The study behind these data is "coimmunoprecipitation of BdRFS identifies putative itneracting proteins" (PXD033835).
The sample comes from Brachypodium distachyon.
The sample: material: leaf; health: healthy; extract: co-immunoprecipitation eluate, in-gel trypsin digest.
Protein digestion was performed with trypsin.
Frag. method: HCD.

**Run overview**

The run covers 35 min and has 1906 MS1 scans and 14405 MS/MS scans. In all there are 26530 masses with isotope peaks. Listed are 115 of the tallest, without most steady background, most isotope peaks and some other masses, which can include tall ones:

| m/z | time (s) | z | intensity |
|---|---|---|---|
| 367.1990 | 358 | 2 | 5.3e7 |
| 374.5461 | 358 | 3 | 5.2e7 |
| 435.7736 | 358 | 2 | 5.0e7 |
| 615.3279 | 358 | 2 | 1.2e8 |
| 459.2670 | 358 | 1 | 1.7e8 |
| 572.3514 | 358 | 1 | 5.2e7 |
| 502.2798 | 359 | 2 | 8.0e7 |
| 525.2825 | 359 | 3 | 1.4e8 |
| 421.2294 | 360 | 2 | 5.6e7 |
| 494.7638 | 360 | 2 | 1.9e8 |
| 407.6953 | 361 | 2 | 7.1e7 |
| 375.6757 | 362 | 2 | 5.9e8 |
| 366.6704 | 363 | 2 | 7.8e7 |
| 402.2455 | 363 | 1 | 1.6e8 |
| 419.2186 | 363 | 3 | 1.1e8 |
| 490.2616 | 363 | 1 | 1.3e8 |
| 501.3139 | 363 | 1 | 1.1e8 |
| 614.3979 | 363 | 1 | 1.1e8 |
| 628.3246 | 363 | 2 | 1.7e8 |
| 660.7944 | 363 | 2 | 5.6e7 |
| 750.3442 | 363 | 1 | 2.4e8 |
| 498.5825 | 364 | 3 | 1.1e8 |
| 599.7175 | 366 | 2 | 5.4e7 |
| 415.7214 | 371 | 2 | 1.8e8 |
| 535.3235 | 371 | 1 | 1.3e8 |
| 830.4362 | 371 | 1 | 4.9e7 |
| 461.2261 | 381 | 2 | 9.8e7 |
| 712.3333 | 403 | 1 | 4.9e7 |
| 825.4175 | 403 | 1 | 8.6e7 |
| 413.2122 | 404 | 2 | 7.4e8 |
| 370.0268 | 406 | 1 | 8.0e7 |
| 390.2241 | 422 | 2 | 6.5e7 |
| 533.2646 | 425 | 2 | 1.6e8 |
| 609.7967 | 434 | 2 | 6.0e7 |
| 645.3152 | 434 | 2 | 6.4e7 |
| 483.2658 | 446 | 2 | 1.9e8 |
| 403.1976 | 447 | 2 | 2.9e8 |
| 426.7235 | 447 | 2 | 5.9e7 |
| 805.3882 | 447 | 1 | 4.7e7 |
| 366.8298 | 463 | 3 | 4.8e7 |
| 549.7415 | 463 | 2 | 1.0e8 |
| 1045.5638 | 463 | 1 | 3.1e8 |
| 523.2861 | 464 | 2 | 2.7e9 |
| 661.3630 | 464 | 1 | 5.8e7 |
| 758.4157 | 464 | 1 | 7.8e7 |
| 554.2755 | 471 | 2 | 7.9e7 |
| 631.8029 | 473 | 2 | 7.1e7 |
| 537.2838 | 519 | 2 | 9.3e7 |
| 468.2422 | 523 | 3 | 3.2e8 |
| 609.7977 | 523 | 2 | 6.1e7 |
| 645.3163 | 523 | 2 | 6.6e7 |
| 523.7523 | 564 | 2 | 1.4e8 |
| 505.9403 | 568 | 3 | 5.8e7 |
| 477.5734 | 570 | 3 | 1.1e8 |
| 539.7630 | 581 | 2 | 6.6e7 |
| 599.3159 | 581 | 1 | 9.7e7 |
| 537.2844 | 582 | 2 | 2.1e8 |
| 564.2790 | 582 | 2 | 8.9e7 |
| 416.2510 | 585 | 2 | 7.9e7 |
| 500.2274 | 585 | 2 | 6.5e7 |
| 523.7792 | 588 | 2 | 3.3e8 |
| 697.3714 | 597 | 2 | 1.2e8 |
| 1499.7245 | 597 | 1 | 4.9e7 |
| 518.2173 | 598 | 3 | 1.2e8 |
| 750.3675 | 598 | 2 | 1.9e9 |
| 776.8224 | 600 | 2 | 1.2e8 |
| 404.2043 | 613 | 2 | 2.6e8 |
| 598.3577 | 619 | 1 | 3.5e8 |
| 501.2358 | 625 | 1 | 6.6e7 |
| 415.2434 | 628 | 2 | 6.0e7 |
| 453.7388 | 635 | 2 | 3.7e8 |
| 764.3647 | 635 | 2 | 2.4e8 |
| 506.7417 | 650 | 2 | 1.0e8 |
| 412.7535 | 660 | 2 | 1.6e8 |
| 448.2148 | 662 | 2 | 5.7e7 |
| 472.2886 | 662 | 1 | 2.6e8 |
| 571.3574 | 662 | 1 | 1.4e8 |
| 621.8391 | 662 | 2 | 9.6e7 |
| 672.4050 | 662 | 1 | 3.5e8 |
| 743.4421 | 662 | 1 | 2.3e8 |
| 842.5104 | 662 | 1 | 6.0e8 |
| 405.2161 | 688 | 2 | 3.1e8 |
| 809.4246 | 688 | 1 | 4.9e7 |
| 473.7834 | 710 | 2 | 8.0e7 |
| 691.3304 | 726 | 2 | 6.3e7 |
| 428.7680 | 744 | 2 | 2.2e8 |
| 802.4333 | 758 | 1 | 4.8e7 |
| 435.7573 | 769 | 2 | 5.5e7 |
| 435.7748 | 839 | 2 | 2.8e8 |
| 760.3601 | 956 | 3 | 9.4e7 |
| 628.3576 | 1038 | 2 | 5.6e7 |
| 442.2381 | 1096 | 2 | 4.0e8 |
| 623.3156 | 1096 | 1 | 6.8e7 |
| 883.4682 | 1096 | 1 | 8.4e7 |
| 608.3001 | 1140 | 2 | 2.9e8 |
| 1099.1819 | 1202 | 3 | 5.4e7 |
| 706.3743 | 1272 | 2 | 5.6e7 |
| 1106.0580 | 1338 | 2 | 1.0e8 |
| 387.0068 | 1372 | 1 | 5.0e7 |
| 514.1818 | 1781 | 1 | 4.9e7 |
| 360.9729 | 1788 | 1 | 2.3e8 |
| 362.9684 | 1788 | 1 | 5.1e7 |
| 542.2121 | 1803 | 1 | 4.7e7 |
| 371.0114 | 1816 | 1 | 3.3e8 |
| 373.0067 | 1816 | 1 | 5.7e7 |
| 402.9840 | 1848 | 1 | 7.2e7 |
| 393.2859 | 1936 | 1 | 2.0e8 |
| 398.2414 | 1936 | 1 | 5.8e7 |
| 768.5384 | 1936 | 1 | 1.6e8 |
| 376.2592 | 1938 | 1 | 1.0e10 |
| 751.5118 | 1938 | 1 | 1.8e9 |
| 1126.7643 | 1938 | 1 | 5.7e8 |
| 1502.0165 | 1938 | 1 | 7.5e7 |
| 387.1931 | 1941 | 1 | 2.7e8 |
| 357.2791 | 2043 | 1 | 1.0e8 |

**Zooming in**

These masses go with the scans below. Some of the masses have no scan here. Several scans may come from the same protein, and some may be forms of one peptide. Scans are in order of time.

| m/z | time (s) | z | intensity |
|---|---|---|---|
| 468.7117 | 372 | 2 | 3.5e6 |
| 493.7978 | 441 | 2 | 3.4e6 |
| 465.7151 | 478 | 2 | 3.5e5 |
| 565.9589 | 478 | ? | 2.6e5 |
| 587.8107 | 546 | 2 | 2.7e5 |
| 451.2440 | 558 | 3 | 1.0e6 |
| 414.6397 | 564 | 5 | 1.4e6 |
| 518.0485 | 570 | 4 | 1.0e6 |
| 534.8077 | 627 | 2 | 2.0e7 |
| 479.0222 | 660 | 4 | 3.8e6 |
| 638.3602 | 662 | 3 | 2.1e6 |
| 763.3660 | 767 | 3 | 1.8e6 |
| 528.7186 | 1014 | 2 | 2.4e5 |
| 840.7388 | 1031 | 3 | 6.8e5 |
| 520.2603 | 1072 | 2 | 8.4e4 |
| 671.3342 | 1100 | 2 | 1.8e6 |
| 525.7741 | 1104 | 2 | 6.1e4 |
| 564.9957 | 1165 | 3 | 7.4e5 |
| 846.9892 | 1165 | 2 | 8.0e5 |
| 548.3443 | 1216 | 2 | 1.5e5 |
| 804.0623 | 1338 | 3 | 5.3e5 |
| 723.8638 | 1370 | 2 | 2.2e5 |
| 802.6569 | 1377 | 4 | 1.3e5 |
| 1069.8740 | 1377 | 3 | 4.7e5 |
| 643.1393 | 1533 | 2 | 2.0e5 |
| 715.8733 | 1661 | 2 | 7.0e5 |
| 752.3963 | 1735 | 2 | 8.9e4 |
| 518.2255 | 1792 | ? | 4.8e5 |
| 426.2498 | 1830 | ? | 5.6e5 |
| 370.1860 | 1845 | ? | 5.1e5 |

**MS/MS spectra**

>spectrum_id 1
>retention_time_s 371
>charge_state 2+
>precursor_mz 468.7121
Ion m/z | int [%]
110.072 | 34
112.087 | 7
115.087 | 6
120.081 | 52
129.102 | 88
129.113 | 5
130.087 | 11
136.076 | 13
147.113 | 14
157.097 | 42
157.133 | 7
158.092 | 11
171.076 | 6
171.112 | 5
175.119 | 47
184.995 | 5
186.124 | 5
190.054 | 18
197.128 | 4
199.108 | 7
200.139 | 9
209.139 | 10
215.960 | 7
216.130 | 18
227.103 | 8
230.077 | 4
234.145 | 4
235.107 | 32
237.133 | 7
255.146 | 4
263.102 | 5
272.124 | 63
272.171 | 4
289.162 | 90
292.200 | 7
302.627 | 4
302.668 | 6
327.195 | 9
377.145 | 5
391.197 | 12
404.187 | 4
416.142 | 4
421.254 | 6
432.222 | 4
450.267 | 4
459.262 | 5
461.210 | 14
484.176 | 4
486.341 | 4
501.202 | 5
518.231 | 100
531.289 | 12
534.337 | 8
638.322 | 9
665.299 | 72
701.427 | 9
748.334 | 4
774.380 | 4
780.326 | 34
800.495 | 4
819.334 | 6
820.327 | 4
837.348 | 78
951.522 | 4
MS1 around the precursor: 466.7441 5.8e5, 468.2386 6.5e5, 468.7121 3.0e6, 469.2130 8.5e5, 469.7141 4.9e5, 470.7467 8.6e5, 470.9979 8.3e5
Best hit: VGDFGGDNR - confident, 99%
Source protein: AAA+ ATPase domain-containing protein (LOC100833866, A0A2K2DQF5)
Fragment assignments:
| m/z | ion |
|---|---|
| 518.23 | y5 |
| 289.16 | y2 |
| 129.10 | a2 |
| 837.35 | y8 |
| 665.30 | y6 |
| 272.12 | b3 |
| 120.08 | imm F |
| 175.12 | y1 |
| 157.10 | b2 |
| 780.33 | y7 |
| 235.11 | internal-DF-CO |
| 461.21 | y4 |
| 158.09 | y1-NH3 |
| 112.09 | imm R-NH3 |
| 819.33 | y8-H2O |
| 129.11 | imm R |
| 501.20 | y5-NH3 |
| 263.10 | internal-DF |
| 377.15 | internal-GDFG |
| 404.19 | y3 |
| 230.08 | internal-DN |
| 820.33 | y8-NH3 |

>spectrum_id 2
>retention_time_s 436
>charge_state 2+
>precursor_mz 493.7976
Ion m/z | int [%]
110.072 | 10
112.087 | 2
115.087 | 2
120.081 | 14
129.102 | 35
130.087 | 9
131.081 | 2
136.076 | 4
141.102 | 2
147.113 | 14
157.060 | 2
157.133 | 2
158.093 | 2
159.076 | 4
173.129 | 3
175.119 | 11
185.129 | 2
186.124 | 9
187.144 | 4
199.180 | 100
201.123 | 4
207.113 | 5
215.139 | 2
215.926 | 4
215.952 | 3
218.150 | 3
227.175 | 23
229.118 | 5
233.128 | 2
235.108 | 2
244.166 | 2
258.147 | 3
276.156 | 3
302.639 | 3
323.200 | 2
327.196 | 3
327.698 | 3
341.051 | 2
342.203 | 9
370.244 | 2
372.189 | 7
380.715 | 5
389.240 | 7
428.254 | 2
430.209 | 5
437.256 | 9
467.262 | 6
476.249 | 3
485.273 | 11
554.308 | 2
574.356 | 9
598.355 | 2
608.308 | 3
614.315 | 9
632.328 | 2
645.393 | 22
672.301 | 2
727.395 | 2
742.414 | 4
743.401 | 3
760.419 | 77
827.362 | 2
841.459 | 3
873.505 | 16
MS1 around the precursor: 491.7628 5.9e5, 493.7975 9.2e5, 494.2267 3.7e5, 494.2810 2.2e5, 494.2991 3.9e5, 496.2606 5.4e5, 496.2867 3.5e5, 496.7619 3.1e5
Best hit: LLDAGKLEK - confident, 99%
Source protein: Plastocyanin-like domain-containing protein (LOC100839694, I1HBL0)
Fragment assignments:
| m/z | ion |
|---|---|
| 199.18 | a2 |
| 760.42 | y7 |
| 129.10 | y1-H2O |
| 227.18 | b2 |
| 645.39 | y6 |
| 873.51 | y8 |
| 147.11 | y1 |
| 130.09 | y1-NH3 |
| 186.12 | internal-GK |
| 342.20 | b3 |
| 574.36 | y5 |
| 437.26 | y8++ |
| 389.24 | y3 |
| 372.19 | internal-DAGK |
| 380.72 | y7++ |
| 229.12 | internal-LD |
| 201.12 | internal-LD-CO |
| 742.41 | y7-H2O |
| 743.40 | y7-NH3 |
| 276.16 | y2 |
| 258.15 | y2-H2O |
| 323.20 | y6++ |
| 428.25 | y8-H2O++ |
| 370.24 | internal-AGKL |
| 598.36 | b6 |

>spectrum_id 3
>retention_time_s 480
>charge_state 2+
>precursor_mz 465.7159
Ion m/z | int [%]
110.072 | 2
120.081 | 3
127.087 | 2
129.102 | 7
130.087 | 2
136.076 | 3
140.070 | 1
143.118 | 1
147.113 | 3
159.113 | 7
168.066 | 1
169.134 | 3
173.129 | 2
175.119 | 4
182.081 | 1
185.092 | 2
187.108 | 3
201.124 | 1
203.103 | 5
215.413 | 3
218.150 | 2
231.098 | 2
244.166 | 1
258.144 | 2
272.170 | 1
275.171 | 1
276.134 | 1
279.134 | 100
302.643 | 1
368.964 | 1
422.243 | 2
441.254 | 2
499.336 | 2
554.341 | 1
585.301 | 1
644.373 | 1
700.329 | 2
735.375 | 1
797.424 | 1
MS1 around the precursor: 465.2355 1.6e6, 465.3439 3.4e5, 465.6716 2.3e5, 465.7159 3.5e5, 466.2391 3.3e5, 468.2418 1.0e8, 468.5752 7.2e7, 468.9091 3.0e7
Best hit: TEDYFQK - probable, 90%
Source protein: Photosystem I subunit O (LOC100840579, I1IXJ8)
Fragment assignments:
| m/z | ion |
|---|---|
| 129.10 | y1-H2O |
| 203.10 | a2 |
| 120.08 | imm F |
| 147.11 | y1 |
| 136.08 | imm Y |
| 700.33 | y5 |
| 130.09 | y1-NH3 |
| 231.10 | b2 |
| 258.14 | y2-NH3 |
| 422.24 | y3 |
| 275.17 | y2 |
| 585.30 | y4 |
Probably co-isolated: RVNALENVVKPR/3 at m/z 465.61, with y1 175.12, y2 272.17, b4 441.25, y4 499.34, b5 554.34, b7 797.42

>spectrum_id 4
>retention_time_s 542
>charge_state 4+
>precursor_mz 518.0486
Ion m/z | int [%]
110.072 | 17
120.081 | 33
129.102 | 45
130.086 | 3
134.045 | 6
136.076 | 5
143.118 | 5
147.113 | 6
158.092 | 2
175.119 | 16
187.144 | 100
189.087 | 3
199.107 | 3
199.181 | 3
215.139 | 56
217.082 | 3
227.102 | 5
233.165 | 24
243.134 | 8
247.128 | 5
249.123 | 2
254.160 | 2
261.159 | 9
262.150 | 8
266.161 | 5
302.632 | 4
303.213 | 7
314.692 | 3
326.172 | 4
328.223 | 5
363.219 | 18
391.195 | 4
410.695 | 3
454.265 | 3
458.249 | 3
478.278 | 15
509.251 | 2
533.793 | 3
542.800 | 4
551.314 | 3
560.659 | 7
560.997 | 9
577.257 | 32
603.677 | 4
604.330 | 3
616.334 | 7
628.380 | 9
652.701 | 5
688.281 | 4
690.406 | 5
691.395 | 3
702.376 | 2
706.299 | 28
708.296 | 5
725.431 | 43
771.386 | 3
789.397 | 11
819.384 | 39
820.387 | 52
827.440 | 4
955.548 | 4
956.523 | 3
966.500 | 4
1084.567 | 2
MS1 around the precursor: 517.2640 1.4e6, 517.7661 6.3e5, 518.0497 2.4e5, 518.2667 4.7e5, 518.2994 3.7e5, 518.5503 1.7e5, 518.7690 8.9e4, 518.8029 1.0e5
Best hit: LFEPRPPLEHKPPVEKR - probable, 90%
Source protein: RRM domain-containing protein (LOC100822879, I1I596)
Fragment assignments:
| m/z | ion |
|---|---|
| 725.43 | y6 |
| 120.08 | imm F |
| 233.17 | a2 |
| 363.22 | y6++ |
| 110.07 | imm H |
| 175.12 | y1 |
| 628.38 | y5 |
| 261.16 | b2 |
| 561.00 | y14+++ 13C |
| 303.21 | y2 |
| 560.66 | y14+++ |
| 652.70 | y16+++ |
| 326.17 | internal-PVE |
| 603.68 | y15+++ |
| 454.27 | internal-PVEK |
| 551.31 | y9-H2O++ |
| 314.69 | y5++ |
| 158.09 | y1-NH3 |
Probably co-isolated: TLLEGEESR/2 at m/z 517.26, with b2 215.14, y2 262.15, b3 328.22, y3 391.20, y5 577.26, y6 706.30, y7 819.38

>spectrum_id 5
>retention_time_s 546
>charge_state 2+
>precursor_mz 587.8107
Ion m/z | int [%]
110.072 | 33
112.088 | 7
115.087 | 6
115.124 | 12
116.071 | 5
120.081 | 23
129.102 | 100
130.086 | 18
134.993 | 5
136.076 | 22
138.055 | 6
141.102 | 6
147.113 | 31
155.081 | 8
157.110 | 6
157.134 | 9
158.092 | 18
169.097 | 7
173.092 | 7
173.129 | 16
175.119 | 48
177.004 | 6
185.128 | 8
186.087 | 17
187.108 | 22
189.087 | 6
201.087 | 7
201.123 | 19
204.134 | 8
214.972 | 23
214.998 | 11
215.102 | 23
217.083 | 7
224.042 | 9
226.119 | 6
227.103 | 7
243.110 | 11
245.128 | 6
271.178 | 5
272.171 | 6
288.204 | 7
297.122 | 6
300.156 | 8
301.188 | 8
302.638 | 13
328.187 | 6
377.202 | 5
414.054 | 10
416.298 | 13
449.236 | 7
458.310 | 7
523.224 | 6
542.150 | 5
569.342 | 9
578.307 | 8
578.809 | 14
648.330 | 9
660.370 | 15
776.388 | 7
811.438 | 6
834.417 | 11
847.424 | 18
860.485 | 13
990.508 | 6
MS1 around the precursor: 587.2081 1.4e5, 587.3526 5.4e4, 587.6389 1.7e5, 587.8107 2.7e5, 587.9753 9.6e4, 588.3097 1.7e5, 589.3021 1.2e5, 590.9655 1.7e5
Best hit: DVIAQAQSGTGK - confident, 99%
Source protein: RNA helicase (LOC100830518, I1IFR0)
Fragment assignments:
| m/z | ion |
|---|---|
| 129.10 | y1-H2O |
| 147.11 | y1 |
| 215.10 | b2 |
| 187.11 | a2 |
| 130.09 | y1-NH3 |
| 847.42 | y9 |
| 648.33 | y7 |
| 204.13 | y2 |
| 776.39 | y8 |
| 449.24 | y5 |
| 328.19 | b3 |

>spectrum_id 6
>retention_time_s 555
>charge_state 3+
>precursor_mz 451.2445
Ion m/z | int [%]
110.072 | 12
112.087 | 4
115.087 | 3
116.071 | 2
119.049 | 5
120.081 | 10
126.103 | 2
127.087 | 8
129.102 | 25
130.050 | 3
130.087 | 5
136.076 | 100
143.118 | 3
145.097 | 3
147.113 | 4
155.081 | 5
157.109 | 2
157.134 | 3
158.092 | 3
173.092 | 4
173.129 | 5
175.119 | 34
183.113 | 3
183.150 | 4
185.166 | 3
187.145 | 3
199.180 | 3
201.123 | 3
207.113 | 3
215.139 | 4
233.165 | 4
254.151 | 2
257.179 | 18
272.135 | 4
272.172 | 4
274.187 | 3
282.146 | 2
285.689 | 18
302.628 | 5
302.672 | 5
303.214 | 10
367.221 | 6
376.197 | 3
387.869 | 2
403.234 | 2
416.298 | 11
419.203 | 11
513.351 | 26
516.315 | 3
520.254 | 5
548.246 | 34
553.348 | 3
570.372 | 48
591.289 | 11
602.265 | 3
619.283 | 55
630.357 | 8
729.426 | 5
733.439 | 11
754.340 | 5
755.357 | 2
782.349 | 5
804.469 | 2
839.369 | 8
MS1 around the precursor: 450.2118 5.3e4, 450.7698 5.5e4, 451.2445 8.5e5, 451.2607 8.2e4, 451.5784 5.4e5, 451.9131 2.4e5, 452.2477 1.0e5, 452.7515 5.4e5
Best hit: RDFEAYGPIKR - confident, 99%
Source protein: RRM domain-containing protein (LOC100822879, I1I596)
Fragment assignments:
| m/z | ion |
|---|---|
| 136.08 | imm Y |
| 619.28 | b5 |
| 570.37 | y5 |
| 175.12 | y1 |
| 548.25 | b4 |
| 513.35 | y4 |
| 257.18 | y4++ |
| 285.69 | y5++ |
| 591.29 | a5 |
| 416.30 | y3 |
| 419.20 | b3 |
| 733.44 | y6 |
| 303.21 | y2 |
| 120.08 | imm F |
| 127.09 | internal-GP-CO |
| 839.37 | b7 |
| 367.22 | y6++ |
| 155.08 | internal-GP |
| 782.35 | b6 |
| 520.25 | a4 |
| 272.14 | b2 |
| 112.09 | imm R-NH3 |
| 158.09 | y1-NH3 |
| 553.35 | y5-NH3 |
| 804.47 | y7 |
| 157.11 | y1-H2O |

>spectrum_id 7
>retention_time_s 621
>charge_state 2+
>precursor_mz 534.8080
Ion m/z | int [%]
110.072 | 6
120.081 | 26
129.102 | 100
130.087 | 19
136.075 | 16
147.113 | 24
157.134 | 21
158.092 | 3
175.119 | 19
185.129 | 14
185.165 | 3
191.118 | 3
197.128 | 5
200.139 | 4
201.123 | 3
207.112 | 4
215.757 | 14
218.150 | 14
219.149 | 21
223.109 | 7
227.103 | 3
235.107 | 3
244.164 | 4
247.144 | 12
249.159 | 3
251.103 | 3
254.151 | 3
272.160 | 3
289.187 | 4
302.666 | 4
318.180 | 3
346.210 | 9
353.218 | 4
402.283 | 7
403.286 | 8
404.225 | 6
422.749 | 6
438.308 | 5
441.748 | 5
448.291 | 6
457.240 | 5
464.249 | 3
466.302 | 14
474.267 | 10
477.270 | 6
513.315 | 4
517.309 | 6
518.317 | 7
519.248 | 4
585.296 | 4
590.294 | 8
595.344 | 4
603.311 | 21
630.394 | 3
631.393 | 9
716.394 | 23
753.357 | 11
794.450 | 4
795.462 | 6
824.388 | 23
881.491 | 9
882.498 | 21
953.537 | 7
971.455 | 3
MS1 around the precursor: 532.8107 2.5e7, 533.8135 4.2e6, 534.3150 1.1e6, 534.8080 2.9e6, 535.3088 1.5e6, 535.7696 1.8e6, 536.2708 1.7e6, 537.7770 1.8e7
Best hit: [-17.0265]-QLKLEQGAAK - confident, 99%
Source protein: RRM domain-containing protein (LOC100822879, I1I596)
Fragment assignments:
| m/z | ion |
|---|---|
| 129.10 | y1-H2O |
| 147.11 | y1 |
| 716.39 | y7 |
| 603.31 | y6 |
| 130.09 | y1-NH3 |
| 466.30 | b4 |
| 218.15 | y2 |
| 474.27 | y5 |
| 346.21 | y4 |
| 422.75 | y8++ |
| 448.29 | b4-H2O |
| 197.13 | a2 |
| 457.24 | y5-NH3 |
| 438.31 | a4 |
| 585.30 | y6-H2O |
| 207.11 | b2-H2O |
| 595.34 | b5 |
| 200.14 | y2-H2O |
| 289.19 | y3 |
| 353.22 | b3 |
| 201.12 | y2-NH3 |
| 272.16 | y3-NH3 |

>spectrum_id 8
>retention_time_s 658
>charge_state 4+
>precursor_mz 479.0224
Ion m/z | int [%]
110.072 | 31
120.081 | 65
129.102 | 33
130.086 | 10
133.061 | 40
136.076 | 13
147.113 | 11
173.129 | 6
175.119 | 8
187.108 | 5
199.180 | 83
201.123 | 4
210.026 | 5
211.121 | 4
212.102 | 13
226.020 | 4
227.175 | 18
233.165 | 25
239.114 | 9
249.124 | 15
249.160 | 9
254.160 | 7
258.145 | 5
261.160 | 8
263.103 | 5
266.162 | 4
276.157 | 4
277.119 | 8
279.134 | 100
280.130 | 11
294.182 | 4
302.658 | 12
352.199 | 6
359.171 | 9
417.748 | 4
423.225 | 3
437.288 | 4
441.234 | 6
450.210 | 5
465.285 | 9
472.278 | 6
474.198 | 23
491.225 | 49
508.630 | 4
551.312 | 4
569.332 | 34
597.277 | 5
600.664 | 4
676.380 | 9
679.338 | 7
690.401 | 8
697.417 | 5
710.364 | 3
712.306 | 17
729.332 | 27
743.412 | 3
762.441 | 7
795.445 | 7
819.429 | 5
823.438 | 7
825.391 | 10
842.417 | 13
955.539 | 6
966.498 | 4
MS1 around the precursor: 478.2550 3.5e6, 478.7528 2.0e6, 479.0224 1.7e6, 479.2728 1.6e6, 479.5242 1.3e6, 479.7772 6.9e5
Relative to scan 4, the neutral mass is about 156.10 Da lighter. Shared peaks include scan 4's b2. Shifted by that mass, divided by the ion's charge: scan 4's y2 to 147.11 (y1 here), y5 to 472.28 (y4 here), y6 to 569.33 (y5 here), y14+++ to 508.63 (y13+++ here), y16+++ to 600.66 (y15+++ here).
Best hit: LFEPRPPLEHKPPVEK - confident, 99%
Source protein: RRM domain-containing protein (LOC100822879, I1I596)
Fragment assignments:
| m/z | ion |
|---|---|
| 120.08 | imm F |
| 569.33 | y5 |
| 129.10 | y1-H2O |
| 110.07 | imm H |
| 233.17 | a2 |
| 147.11 | y1 |
| 130.09 | y1-NH3 |
| 261.16 | b2 |
| 762.44 | y13++ |
| 472.28 | y4 |
| 258.15 | y2-H2O |
| 697.42 | y6 |
| 551.31 | y5-H2O |
| 508.63 | y13+++ |
| 276.16 | y2 |
| 294.18 | internal-PPV |
| 600.66 | y15+++ |
| 417.75 | y7++ |
| 423.23 | internal-PPVE |

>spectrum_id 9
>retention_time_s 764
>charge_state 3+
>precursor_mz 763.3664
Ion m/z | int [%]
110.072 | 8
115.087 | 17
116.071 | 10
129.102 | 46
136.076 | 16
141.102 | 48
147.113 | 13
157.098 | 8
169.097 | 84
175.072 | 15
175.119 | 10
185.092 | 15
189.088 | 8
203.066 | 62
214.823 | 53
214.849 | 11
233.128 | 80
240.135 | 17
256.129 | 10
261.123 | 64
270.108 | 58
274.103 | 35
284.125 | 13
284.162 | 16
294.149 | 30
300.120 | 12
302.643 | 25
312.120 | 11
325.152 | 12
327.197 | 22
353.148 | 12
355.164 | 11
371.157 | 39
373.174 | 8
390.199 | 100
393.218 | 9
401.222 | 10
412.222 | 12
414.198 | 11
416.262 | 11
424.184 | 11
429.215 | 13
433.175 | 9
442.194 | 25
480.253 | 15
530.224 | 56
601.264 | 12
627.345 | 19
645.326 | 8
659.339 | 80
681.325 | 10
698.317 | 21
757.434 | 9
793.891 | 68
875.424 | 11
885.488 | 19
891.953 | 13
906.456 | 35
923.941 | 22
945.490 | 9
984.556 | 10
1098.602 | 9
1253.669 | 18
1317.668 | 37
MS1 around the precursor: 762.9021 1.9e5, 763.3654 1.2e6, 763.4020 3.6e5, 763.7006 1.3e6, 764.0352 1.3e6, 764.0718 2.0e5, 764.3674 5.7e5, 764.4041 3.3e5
Best hit: SDAPAPYPGDPGEKPETVSVM[+15.9949]K - confident, 99%
Source protein: Plastocyanin-like domain-containing protein (LOC100839694, I1HBL0)
Fragment assignments:
| m/z | ion |
|---|---|
| 659.34 | y12++ |
| 793.89 | y15++ |
| 203.07 | b2 |
| 270.11 | internal-PGD |
| 530.22 | internal-PYPGD |
| 129.10 | y1-H2O |
| 371.16 | b4 |
| 1317.67 | y12 |
| 274.10 | b3 |
| 906.46 | y8 |
| 294.15 | y2 |
| 442.19 | b5 |
| 923.94 | y17++ |
| 627.35 | y12-CH4SO++ |
| 1253.67 | y12-CH4SO |
| 240.14 | internal-APA |
| 136.08 | imm Y |
| 480.25 | y4 |
| 175.07 | a2 |
| 147.11 | y1 |
| 284.13 | internal-DAP |
| 429.22 | internal-PAPY |
| 891.95 | y17-CH4SO++ |
| 353.15 | b4-H2O |
| 412.22 | internal-PGEK |
| 355.16 | internal-DAPA |
| 424.18 | b5-H2O |
| 875.42 | y16++ |
| 414.20 | a5 |
| 393.22 | y3 |
| 433.18 | internal-YPGD |

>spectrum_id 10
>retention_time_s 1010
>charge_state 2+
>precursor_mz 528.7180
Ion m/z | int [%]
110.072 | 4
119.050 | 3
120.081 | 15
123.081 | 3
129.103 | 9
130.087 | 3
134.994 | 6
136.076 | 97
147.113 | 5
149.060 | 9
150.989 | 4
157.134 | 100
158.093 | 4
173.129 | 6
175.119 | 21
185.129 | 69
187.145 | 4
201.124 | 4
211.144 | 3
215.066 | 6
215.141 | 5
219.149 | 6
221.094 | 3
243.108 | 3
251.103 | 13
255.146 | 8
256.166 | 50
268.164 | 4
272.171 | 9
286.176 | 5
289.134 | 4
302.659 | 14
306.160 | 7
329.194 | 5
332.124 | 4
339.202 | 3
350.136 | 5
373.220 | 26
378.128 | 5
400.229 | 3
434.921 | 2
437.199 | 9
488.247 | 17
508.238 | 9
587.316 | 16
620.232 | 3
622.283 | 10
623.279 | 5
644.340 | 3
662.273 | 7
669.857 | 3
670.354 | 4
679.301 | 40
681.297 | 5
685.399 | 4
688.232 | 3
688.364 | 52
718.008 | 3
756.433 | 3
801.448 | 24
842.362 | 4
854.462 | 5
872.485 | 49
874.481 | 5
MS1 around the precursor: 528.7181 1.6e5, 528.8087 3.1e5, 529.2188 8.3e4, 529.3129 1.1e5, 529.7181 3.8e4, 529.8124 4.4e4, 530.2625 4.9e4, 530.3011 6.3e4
Best hit: [+42.0106]-GDYGNAMMR - confident, 99%
Source protein: RRM domain-containing protein (LOC100822879, I1I596)
Fragment assignments:
| m/z | ion |
|---|---|
| 136.08 | imm Y |
| 679.30 | y6 |
| 175.12 | y1 |
| 622.28 | y5 |
| 437.20 | y3 |
| 508.24 | y4 |
| 306.16 | y2 |
| 662.27 | y6-NH3 |
| 215.07 | b2 |
| 350.14 | a3 |
| 378.13 | b3 |
| 842.36 | y7 |
| 289.13 | y2-NH3 |
| 158.09 | y1-NH3 |
| 243.11 | internal-GNA |
| 620.23 | b6 |

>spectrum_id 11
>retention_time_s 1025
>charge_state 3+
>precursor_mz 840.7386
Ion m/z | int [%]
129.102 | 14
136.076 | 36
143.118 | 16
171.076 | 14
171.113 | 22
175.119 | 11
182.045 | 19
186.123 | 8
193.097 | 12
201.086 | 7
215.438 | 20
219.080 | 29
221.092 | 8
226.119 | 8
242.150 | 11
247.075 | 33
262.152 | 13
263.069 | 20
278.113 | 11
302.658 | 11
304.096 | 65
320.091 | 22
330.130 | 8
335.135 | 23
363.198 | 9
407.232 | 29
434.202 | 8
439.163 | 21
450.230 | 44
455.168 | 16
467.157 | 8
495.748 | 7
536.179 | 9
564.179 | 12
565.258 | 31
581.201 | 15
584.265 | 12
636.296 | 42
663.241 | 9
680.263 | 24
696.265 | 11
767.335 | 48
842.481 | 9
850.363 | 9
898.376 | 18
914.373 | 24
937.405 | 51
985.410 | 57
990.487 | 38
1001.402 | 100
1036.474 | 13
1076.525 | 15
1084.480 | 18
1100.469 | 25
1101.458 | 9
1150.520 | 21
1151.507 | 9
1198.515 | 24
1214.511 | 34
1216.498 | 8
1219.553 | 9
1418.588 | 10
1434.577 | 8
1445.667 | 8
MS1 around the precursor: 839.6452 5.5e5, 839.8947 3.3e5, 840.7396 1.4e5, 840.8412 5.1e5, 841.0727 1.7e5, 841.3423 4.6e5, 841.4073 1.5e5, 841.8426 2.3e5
Best hit: VAEELQKYDPQNDPNVTGDPYK - possible, 60% / none of these - possible, 40%
Source protein: RRM domain-containing protein (LOC100822879, I1I596), if the peptide is right
Fragment assignments:
| m/z | ion |
|---|---|
| 990.49 | y9 |
| 136.08 | imm Y |
| 407.23 | y3 |
| 171.11 | b2 |
| 143.12 | a2 |
| 1076.53 | b9 |
| 129.10 | y1-H2O |
| 1219.55 | y11 |
| 495.75 | y9++ |

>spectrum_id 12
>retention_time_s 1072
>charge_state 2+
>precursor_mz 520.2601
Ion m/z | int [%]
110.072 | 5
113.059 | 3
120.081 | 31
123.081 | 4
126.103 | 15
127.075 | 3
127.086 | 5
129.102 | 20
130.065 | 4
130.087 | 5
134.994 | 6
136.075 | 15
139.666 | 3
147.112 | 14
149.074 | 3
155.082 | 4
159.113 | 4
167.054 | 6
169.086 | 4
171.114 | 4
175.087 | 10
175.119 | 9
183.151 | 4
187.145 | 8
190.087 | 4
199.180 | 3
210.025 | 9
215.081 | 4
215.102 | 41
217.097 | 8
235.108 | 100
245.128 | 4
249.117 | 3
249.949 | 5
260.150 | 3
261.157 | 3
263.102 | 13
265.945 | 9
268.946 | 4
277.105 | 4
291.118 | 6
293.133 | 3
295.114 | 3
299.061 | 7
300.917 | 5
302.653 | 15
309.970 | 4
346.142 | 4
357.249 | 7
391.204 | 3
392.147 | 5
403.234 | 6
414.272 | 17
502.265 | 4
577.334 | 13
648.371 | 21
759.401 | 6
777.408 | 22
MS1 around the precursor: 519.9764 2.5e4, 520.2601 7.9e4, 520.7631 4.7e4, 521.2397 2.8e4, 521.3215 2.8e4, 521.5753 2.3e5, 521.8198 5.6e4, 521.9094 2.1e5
Best hit: DFEAYGPIK - confident, 99%
Source protein: RRM domain-containing protein (LOC100822879, I1I596)
Fragment assignments:
| m/z | ion |
|---|---|
| 235.11 | a2 |
| 120.08 | imm F |
| 777.41 | y7 |
| 648.37 | y6 |
| 129.10 | y1-H2O |
| 414.27 | y4 |
| 136.08 | imm Y |
| 147.11 | y1 |
| 263.10 | b2 |
| 577.33 | y5 |
| 357.25 | y3 |
| 759.40 | y7-H2O |
| 127.09 | internal-GP-CO |
| 130.09 | y1-NH3 |
| 392.15 | b3 |
| 155.08 | internal-GP |

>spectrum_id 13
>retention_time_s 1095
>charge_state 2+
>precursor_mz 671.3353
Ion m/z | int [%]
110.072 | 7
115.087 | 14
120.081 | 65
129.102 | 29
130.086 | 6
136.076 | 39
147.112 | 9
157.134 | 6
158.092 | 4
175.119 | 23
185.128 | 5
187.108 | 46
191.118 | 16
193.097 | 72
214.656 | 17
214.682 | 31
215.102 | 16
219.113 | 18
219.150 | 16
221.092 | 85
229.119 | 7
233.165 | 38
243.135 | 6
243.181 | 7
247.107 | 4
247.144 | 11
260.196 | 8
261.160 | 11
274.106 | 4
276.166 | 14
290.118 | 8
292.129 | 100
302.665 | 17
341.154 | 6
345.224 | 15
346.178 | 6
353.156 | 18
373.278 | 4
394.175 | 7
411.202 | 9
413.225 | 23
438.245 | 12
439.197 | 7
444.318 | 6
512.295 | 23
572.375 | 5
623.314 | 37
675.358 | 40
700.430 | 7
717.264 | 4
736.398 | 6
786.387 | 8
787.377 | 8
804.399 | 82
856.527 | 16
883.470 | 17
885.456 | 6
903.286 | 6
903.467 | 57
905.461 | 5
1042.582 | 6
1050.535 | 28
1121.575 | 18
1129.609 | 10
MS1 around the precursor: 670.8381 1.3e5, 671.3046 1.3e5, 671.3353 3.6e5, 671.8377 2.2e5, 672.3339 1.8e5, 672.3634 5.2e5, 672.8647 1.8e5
Best hit: GYAFVEYVHTR - confident, 99%
Source protein: RRM domain-containing protein (LOC100822879, I1I596)
Fragment assignments:
| m/z | ion |
|---|---|
| 292.13 | b3 |
| 221.09 | b2 |
| 804.40 | y6 |
| 193.10 | a2 |
| 120.08 | imm F |
| 903.47 | y7 |
| 675.36 | y5 |
| 136.08 | imm Y |
| 1050.54 | y8 |
| 175.12 | y1 |
| 413.23 | y3 |
| 512.30 | y4 |
| 1121.58 | y9 |
| 219.11 | internal-AF |
| 191.12 | internal-AF-CO |
| 219.15 | internal-FV-CO |
| 276.17 | y2 |
| 247.14 | internal-FV |
| 411.20 | a4 |
| 787.38 | y6-NH3 |
| 786.39 | y6-H2O |
| 110.07 | imm H |
| 439.20 | b4 |
| 229.12 | internal-VE |
| 885.46 | y7-H2O |
| 158.09 | y1-NH3 |

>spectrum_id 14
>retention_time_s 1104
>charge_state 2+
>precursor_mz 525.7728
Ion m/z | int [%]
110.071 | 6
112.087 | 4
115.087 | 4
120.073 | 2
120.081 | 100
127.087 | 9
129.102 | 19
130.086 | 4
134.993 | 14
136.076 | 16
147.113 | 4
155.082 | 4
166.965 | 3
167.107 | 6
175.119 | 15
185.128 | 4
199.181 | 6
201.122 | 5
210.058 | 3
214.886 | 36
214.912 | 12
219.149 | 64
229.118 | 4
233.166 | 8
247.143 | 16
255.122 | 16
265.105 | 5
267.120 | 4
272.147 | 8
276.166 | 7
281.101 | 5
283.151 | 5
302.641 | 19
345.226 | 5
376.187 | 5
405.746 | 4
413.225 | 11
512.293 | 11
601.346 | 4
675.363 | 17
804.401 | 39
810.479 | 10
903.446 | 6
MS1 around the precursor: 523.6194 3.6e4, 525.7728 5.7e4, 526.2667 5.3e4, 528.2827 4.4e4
Against scan 13, the neutral mass is about 291.12 Da lighter. Shared peaks include scan 13's y1, y2, y3, y4, y5 and y6.
Best hit: FVEYVHTR - confident, 99%
Source protein: RRM domain-containing protein (LOC100822879, I1I596)
Fragment assignments:
| m/z | ion |
|---|---|
| 120.08 | imm F |
| 219.15 | a2 |
| 804.40 | y6 |
| 675.36 | y5 |
| 136.08 | imm Y |
| 247.14 | b2 |
| 175.12 | y1 |
| 512.29 | y4 |
| 413.23 | y3 |
| 276.17 | y2 |
| 110.07 | imm H |
| 201.12 | internal-VE-CO |
| 376.19 | b3 |
| 112.09 | imm R-NH3 |
| 229.12 | internal-VE |

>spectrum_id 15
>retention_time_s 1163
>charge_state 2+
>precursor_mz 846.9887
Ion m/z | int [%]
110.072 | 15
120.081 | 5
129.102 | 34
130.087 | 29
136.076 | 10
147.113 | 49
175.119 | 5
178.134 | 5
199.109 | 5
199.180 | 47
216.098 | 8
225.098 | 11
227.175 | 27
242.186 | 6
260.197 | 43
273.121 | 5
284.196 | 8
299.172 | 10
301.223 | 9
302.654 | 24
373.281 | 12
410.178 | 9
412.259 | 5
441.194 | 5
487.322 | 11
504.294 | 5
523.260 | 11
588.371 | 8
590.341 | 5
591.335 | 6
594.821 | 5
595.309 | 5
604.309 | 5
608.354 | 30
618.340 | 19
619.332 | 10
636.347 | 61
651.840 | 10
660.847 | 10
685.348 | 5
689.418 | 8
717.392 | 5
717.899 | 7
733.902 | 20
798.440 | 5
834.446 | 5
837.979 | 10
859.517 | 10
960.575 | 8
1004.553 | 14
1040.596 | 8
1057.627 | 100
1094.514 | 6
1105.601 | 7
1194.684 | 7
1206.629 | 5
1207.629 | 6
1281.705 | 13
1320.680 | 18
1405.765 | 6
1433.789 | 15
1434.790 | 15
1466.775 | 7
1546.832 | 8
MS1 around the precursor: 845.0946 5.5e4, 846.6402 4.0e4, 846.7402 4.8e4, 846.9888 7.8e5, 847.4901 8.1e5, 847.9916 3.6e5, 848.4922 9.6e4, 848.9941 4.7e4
Best hit: LIGQSHPTGLTTNLLK - confident, 99%
Source protein: RRM domain-containing protein (LOC100822879, I1I596)
Fragment assignments:
| m/z | ion |
|---|---|
| 1057.63 | y10 |
| 636.35 | b6 |
| 147.11 | y1 |
| 199.18 | a2 |
| 260.20 | y2 |
| 129.10 | y1-H2O |
| 608.35 | a6 |
| 130.09 | y1-NH3 |
| 227.18 | b2 |
| 733.90 | y14++ |
| 618.34 | b6-H2O |
| 1320.68 | b13 |
| 1434.79 | b14 13C |
| 1433.79 | b14 |
| 110.07 | imm H |
| 1004.55 | b10 |
| 1281.71 | y12 |
| 373.28 | y3 |
| 225.10 | internal-SH |
| 487.32 | y4 |
| 651.84 | b13-H2O++ |
| 837.98 | parent-H2O++ |
| 660.85 | b13++ |
| 299.17 | internal-IGQ |
| 859.52 | y8 |
| 410.18 | internal-GQSH |
| 689.42 | y6 |
| 588.37 | y5 |
| 1040.60 | y10-NH3 |
| 216.10 | internal-QS |
| 960.58 | y9 |
| 284.20 | b3 |
| 717.90 | b14++ 13C |
| 1194.68 | y11 |
| 1105.60 | b11 |
| 242.19 | y2-H2O |
| 595.31 | b12-NH3++ |
| 834.45 | b8 |
| 199.11 | internal-PT |
| 594.82 | b12-H2O++ |
| 717.39 | b14++ |
| 273.12 | internal-GQS |
| 412.26 | b4 |

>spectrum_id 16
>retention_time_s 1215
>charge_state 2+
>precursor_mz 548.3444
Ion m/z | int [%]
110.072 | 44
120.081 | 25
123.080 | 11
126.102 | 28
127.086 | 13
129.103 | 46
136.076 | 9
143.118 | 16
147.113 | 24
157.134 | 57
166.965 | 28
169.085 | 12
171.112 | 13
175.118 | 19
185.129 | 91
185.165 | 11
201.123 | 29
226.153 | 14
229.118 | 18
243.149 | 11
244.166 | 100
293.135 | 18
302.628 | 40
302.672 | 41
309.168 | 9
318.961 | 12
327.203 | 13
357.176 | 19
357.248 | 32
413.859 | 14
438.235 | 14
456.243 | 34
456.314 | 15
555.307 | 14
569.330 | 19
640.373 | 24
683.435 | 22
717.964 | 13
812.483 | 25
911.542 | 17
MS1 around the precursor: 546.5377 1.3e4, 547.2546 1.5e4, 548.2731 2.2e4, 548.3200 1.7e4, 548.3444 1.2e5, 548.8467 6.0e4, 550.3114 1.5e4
Best hit: LAVEQVVIPK - confident, 99%
Source protein: AAA+ ATPase domain-containing protein (LOC100833866, A0A2K2DQF5)
Fragment assignments:
| m/z | ion |
|---|---|
| 244.17 | y2 |
| 185.13 | b2 |
| 157.13 | a2 |
| 129.10 | y1-H2O |
| 456.24 | internal-VEQV |
| 357.25 | y3 |
| 201.12 | internal-VE-CO |
| 812.48 | y7 |
| 147.11 | y1 |
| 640.37 | b6 |
| 683.44 | y6 |
| 357.18 | internal-VEQ |
| 229.12 | internal-VE |
| 911.54 | y8 |
| 143.12 | internal-AV-CO |
| 456.31 | y4 |
| 226.15 | y2-H2O |
| 171.11 | internal-AV |
| 327.20 | internal-QVV |

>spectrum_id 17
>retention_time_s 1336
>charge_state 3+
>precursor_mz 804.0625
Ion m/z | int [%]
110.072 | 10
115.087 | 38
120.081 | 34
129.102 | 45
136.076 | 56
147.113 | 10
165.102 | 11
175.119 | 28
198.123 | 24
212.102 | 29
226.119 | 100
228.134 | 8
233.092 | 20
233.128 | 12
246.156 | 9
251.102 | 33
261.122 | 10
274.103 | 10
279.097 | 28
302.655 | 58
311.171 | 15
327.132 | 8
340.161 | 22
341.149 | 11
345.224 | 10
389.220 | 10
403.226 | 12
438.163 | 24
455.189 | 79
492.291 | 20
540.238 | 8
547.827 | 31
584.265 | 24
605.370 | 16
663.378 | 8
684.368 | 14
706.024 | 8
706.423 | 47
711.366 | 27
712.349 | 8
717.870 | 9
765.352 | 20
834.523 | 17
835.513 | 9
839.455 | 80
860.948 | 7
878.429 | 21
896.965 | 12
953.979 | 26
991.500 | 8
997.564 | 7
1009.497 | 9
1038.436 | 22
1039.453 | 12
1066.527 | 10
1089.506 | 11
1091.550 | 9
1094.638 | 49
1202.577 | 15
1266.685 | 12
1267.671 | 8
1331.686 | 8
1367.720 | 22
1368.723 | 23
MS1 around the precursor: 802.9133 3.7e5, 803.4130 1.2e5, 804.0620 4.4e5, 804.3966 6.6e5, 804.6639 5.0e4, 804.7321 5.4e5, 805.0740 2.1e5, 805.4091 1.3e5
Best hit: YDPQNDPNVTGDPYKTLFVAR - confident, 99%
Source protein: RRM domain-containing protein (LOC100822879, I1I596)
Fragment assignments:
| m/z | ion |
|---|---|
| 226.12 | internal-PQ |
| 839.46 | y15++ |
| 455.19 | internal-DPQN |
| 136.08 | imm Y |
| 1094.64 | y9 |
| 706.42 | y6 |
| 120.08 | imm F |
| 251.10 | a2 |
| 547.83 | y9++ |
| 212.10 | internal-PN |
| 175.12 | y1 |
| 279.10 | b2 |
| 711.37 | y19+++ |
| 953.98 | y17++ |
| 198.12 | internal-PQ-CO |
| 584.27 | internal-PNVTGD |
| 1368.72 | y12 13C |
| 340.16 | internal-PQN |
| 1367.72 | y12 |
| 492.29 | y4 |
| 834.52 | y7 |
| 605.37 | y5 |
| 311.17 | internal-PNV |
| 684.37 | y12++ |
| 896.97 | y16++ |
| 233.13 | internal-PY-CO |
| 1266.69 | y11 |
| 274.10 | internal-TGD |
| 1066.53 | y19++ |
| 389.22 | internal-PYK |
| 261.12 | internal-PY |
| 345.22 | y3 |
| 246.16 | y2 |
| 1009.50 | y18-NH3++ |
| 327.13 | internal-NDP |
| 997.56 | y8 |

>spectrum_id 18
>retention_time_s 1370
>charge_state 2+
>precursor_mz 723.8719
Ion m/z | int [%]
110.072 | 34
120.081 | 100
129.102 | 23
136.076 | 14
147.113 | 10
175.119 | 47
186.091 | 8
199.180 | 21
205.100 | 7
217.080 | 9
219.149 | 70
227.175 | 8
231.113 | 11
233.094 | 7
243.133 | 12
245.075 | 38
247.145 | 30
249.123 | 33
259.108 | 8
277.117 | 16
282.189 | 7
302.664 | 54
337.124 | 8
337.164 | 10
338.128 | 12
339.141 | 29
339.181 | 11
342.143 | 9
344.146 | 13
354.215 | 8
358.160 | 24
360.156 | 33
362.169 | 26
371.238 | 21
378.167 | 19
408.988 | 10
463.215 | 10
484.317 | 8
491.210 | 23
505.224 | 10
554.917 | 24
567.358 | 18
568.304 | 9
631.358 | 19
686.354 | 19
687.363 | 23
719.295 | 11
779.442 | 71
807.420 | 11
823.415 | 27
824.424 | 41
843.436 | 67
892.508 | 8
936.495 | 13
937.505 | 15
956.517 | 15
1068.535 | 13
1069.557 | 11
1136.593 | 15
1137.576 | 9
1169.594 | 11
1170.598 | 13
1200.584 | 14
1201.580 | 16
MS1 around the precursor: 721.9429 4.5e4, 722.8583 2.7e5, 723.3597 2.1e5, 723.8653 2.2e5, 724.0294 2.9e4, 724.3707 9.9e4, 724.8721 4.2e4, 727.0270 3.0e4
Best hit: FVDELPDM[+15.9949]PVLR - confident, 99%
Source protein: Plastocyanin-like domain-containing protein (LOC100839694, I1HBL0)
Fragment assignments:
| m/z | ion |
|---|---|
| 120.08 | imm F |
| 219.15 | a2 |
| 843.44 | y7 |
| 175.12 | y1 |
| 247.15 | b2 |
| 362.17 | b3 |
| 358.16 | internal-DEL |
| 491.21 | b4 |
| 631.36 | y5 |
| 567.36 | y5-CH4SO |
| 1201.58 | y10 13C |
| 956.52 | y8 |
| 1136.59 | y10-CH4SO |
| 1200.58 | y10 |
| 1068.54 | y9-NH3 |
| 344.15 | internal-VDE |
| 463.22 | a4 |
| 484.32 | y4 |

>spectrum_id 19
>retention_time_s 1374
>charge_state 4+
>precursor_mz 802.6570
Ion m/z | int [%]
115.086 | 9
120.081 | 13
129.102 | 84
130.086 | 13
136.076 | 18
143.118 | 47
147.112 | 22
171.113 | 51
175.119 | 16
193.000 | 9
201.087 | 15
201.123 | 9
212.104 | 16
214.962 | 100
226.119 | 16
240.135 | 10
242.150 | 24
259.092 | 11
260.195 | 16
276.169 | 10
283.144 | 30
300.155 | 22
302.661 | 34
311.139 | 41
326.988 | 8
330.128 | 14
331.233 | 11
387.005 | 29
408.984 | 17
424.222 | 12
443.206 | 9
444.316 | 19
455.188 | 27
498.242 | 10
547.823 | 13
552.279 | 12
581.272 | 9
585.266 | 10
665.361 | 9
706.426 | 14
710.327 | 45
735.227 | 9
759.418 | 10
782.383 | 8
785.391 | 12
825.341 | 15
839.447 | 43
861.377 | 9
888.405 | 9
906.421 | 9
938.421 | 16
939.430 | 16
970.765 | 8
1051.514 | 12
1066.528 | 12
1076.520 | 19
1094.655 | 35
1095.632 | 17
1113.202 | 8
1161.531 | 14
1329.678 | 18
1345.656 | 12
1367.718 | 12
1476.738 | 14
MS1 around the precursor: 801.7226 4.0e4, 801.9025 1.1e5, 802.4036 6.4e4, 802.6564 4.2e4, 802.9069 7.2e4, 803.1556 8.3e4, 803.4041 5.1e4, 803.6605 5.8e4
Against scan 17, this peptide measures about 797.43 Da heavier. The peaks in common include scan 17's y1, y6, y9, y9++, y12, y15++ and y19++. Moved by the same mass: scan 17's b2 to 1076.52 (b9 here).
Best hit: VAEELQKYDPQNDPNVTGDPYKTLFVAR - probable, 90%
Source protein: RRM domain-containing protein (LOC100822879, I1I596)
Fragment assignments:
| m/z | ion |
|---|---|
| 171.11 | b2 |
| 143.12 | a2 |
| 839.45 | y15++ |
| 1094.66 | y9 |
| 455.19 | internal-DPQN |
| 300.16 | b3 |
| 1076.52 | b9 |
| 136.08 | imm Y |
| 175.12 | y1 |
| 330.13 | internal-AEE |
| 706.43 | y6 |
| 120.08 | imm F |
| 547.82 | y9++ |
| 1066.53 | y19++ |
| 1367.72 | y12 |

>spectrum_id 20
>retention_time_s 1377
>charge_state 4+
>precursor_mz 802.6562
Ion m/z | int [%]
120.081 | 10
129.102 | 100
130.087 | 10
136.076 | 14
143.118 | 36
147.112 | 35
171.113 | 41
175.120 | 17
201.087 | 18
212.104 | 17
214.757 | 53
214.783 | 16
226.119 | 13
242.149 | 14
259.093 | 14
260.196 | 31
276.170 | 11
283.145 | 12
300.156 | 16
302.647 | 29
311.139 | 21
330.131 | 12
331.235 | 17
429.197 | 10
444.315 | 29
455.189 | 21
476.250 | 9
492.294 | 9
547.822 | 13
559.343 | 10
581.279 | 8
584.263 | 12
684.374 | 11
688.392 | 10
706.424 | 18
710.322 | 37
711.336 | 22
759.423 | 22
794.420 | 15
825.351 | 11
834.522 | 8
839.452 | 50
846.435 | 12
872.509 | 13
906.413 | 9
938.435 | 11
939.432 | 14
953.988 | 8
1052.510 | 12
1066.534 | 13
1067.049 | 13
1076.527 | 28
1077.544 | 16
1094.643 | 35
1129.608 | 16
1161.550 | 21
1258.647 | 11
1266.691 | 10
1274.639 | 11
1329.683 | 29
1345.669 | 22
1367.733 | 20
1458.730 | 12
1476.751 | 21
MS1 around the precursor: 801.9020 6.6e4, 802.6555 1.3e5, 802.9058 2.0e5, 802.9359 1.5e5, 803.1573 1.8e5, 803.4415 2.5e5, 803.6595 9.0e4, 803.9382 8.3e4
The same precursor as scan 19 and at about the same time. Recurring here: scan 19's b9, y1, y6, y9, y9++, y12, y15++ and y19++.
Best hit: VAEELQKYDPQNDPNVTGDPYKTLFVAR - probable, 90%
Source protein: RRM domain-containing protein (LOC100822879, I1I596)
Fragment assignments:
| m/z | ion |
|---|---|
| 839.45 | y15++ |
| 171.11 | b2 |
| 143.12 | a2 |
| 1094.64 | y9 |
| 1076.53 | b9 |
| 455.19 | internal-DPQN |
| 1367.73 | y12 |
| 706.42 | y6 |
| 175.12 | y1 |
| 300.16 | b3 |
| 136.08 | imm Y |
| 1066.53 | y19++ |
| 547.82 | y9++ |
| 330.13 | internal-AEE |
| 684.37 | y12++ |
| 120.08 | imm F |
| 429.20 | b4 |
| 1266.69 | y11 |
| 492.29 | y4 |
| 953.99 | y17++ |
| 834.52 | y7 |

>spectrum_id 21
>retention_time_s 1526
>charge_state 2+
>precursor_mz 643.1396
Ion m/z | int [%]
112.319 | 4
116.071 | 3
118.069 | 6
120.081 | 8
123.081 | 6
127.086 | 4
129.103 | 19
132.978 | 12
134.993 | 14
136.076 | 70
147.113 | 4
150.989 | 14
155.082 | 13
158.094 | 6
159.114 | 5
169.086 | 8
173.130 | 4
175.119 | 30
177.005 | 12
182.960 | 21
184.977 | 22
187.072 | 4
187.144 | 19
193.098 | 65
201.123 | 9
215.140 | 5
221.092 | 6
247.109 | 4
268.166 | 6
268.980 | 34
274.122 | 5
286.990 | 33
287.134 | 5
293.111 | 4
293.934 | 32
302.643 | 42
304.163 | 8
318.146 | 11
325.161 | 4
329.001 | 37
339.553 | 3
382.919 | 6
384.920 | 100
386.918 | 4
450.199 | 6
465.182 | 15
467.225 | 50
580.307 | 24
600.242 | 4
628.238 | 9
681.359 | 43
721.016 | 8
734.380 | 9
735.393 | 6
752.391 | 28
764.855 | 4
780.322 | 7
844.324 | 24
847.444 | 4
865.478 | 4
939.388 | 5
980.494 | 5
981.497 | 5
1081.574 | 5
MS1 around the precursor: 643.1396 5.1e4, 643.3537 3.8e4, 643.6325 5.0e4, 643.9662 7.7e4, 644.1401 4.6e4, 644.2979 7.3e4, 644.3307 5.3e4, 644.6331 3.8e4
Best hit: none found

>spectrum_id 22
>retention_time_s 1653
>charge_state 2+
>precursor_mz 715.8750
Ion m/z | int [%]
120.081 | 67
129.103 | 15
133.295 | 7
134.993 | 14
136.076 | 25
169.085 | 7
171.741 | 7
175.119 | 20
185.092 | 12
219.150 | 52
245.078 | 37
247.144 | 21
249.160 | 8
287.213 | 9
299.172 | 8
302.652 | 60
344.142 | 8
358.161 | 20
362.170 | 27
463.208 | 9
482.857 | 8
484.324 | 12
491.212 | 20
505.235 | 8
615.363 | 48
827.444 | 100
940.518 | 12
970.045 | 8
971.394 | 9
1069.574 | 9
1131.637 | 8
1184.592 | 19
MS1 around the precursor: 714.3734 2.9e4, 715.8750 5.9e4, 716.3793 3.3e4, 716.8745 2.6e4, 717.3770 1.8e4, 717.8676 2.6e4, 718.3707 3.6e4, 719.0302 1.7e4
Relative to scan 18, this peptide measures about 15.99 Da lighter. The peaks in common include scan 18's b2, b3, b4, y1 and y4. Shifted by that mass: scan 18's y5 to 615.36, y7 to 827.44, y8 to 940.52, y10 to 1184.59.
Best hit: FVDELPDMPVLR - confident, 99%
Source protein: Plastocyanin-like domain-containing protein (LOC100839694, I1HBL0)
Fragment assignments:
| m/z | ion |
|---|---|
| 827.44 | y7 |
| 120.08 | imm F |
| 219.15 | a2 |
| 615.36 | y5 |
| 245.08 | internal-DE |
| 362.17 | b3 |
| 247.14 | b2 |
| 175.12 | y1 |
| 358.16 | internal-DEL |
| 491.21 | b4 |
| 1184.59 | y10 |
| 484.32 | y4 |
| 940.52 | y8 |
| 1069.57 | y9 |
| 344.14 | internal-VDE |

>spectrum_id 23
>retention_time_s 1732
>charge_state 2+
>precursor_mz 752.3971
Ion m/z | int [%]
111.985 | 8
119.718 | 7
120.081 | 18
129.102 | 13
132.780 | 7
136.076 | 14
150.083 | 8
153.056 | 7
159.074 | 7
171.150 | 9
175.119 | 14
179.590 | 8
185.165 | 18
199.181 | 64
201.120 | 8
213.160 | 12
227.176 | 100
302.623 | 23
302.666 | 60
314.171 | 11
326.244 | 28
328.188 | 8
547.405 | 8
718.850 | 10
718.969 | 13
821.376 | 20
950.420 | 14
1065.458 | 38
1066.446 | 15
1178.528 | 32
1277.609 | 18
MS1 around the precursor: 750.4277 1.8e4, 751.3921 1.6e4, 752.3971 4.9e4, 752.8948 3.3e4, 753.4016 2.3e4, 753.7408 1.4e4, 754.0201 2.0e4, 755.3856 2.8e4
Best hit: LLVLDEADEMLSR - probable, 95%
Source protein: RNA helicase (LOC100830518, I1IFR0)
Fragment assignments:
| m/z | ion |
|---|---|
| 227.18 | b2 |
| 199.18 | a2 |
| 1065.46 | y9 |
| 1178.53 | y10 |
| 326.24 | b3 |
| 821.38 | y7 |
| 1277.61 | y11 |
| 185.17 | internal-LV-CO |
| 950.42 | y8 |
| 175.12 | y1 |
| 213.16 | internal-LV |
| 328.19 | internal-VLD |

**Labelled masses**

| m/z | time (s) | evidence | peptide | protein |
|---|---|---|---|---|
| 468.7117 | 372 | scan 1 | VGDFGGDNR | AAA+ ATPase domain-containing protein (A0A2K2DQF5) |
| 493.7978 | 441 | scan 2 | LLDAGKLEK | Plastocyanin-like domain-containing protein (I1HBL0) |
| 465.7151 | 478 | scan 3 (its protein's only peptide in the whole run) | TEDYFQK | Photosystem I subunit O (I1IXJ8) (rests on one peptide) |
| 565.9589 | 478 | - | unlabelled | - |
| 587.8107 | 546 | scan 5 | DVIAQAQSGTGK | RNA helicase (I1IFR0) |
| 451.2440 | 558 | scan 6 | RDFEAYGPIKR | RRM domain-containing protein (I1I596) |
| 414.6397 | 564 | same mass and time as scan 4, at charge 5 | LFEPRPPLEHKPPVEKR | RRM domain-containing protein (I1I596) |
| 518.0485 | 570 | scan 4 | LFEPRPPLEHKPPVEKR | RRM domain-containing protein (I1I596) |
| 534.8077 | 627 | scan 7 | [-17.0265]-QLKLEQGAAK | RRM domain-containing protein (I1I596) |
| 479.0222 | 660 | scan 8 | LFEPRPPLEHKPPVEK | RRM domain-containing protein (I1I596) |
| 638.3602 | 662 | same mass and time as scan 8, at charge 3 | LFEPRPPLEHKPPVEK | RRM domain-containing protein (I1I596) |
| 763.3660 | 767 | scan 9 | SDAPAPYPGDPGEKPETVSVM[+15.9949]K | Plastocyanin-like domain-containing protein (I1HBL0) |
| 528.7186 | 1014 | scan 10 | [+42.0106]-GDYGNAMMR | RRM domain-containing protein (I1I596) |
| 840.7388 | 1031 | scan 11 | VAEELQKYDPQNDPNVTGDPYK (uncertain) | RRM domain-containing protein (I1I596), if the peptide is right |
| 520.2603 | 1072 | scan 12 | DFEAYGPIK | RRM domain-containing protein (I1I596) |
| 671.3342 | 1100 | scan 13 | GYAFVEYVHTR | RRM domain-containing protein (I1I596) |
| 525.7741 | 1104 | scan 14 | FVEYVHTR | RRM domain-containing protein (I1I596) |
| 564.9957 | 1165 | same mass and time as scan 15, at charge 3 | LIGQSHPTGLTTNLLK | RRM domain-containing protein (I1I596) |
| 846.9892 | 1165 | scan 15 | LIGQSHPTGLTTNLLK | RRM domain-containing protein (I1I596) |
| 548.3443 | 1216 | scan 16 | LAVEQVVIPK | AAA+ ATPase domain-containing protein (A0A2K2DQF5) |
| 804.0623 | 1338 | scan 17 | YDPQNDPNVTGDPYKTLFVAR | RRM domain-containing protein (I1I596) |
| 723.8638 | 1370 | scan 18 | FVDELPDM[+15.9949]PVLR | Plastocyanin-like domain-containing protein (I1HBL0) |
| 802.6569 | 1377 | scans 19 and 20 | VAEELQKYDPQNDPNVTGDPYKTLFVAR | RRM domain-containing protein (I1I596) |
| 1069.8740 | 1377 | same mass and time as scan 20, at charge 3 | VAEELQKYDPQNDPNVTGDPYKTLFVAR | RRM domain-containing protein (I1I596) |
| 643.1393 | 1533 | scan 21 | unlabelled | - |
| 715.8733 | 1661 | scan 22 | FVDELPDMPVLR | Plastocyanin-like domain-containing protein (I1HBL0) |
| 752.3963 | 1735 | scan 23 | LLVLDEADEMLSR | RNA helicase (I1IFR0) |
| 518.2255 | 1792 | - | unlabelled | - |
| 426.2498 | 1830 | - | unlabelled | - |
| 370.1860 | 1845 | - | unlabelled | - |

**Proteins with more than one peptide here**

- Scans 1 and 16: 2 peptides of AAA+ ATPase domain-containing protein (LOC100833866, A0A2K2DQF5). These scans cover residues 165-173 and 588-597 of its 677 residues.
- Scans 2, 9, 18 and 22: 3 peptides of Plastocyanin-like domain-containing protein (LOC100839694, I1HBL0). These scans cover residues 33-53 and 362-383 of its 615 residues.
- Scans 4, 6, 7, 8, 10, 12, 13, 14, 15, 17, 19 and 20: 11 peptides of RRM domain-containing protein (LOC100822879, I1I596). These scans cover residues 2-10, 33-65, 107-144, 156-166 and 180-190 of its 478 residues. Scan 11 may belong here too.
- Scans 5 and 23: 2 peptides of RNA helicase (LOC100830518, I1IFR0). These scans cover residues 76-87 and 182-194 of its 410 residues.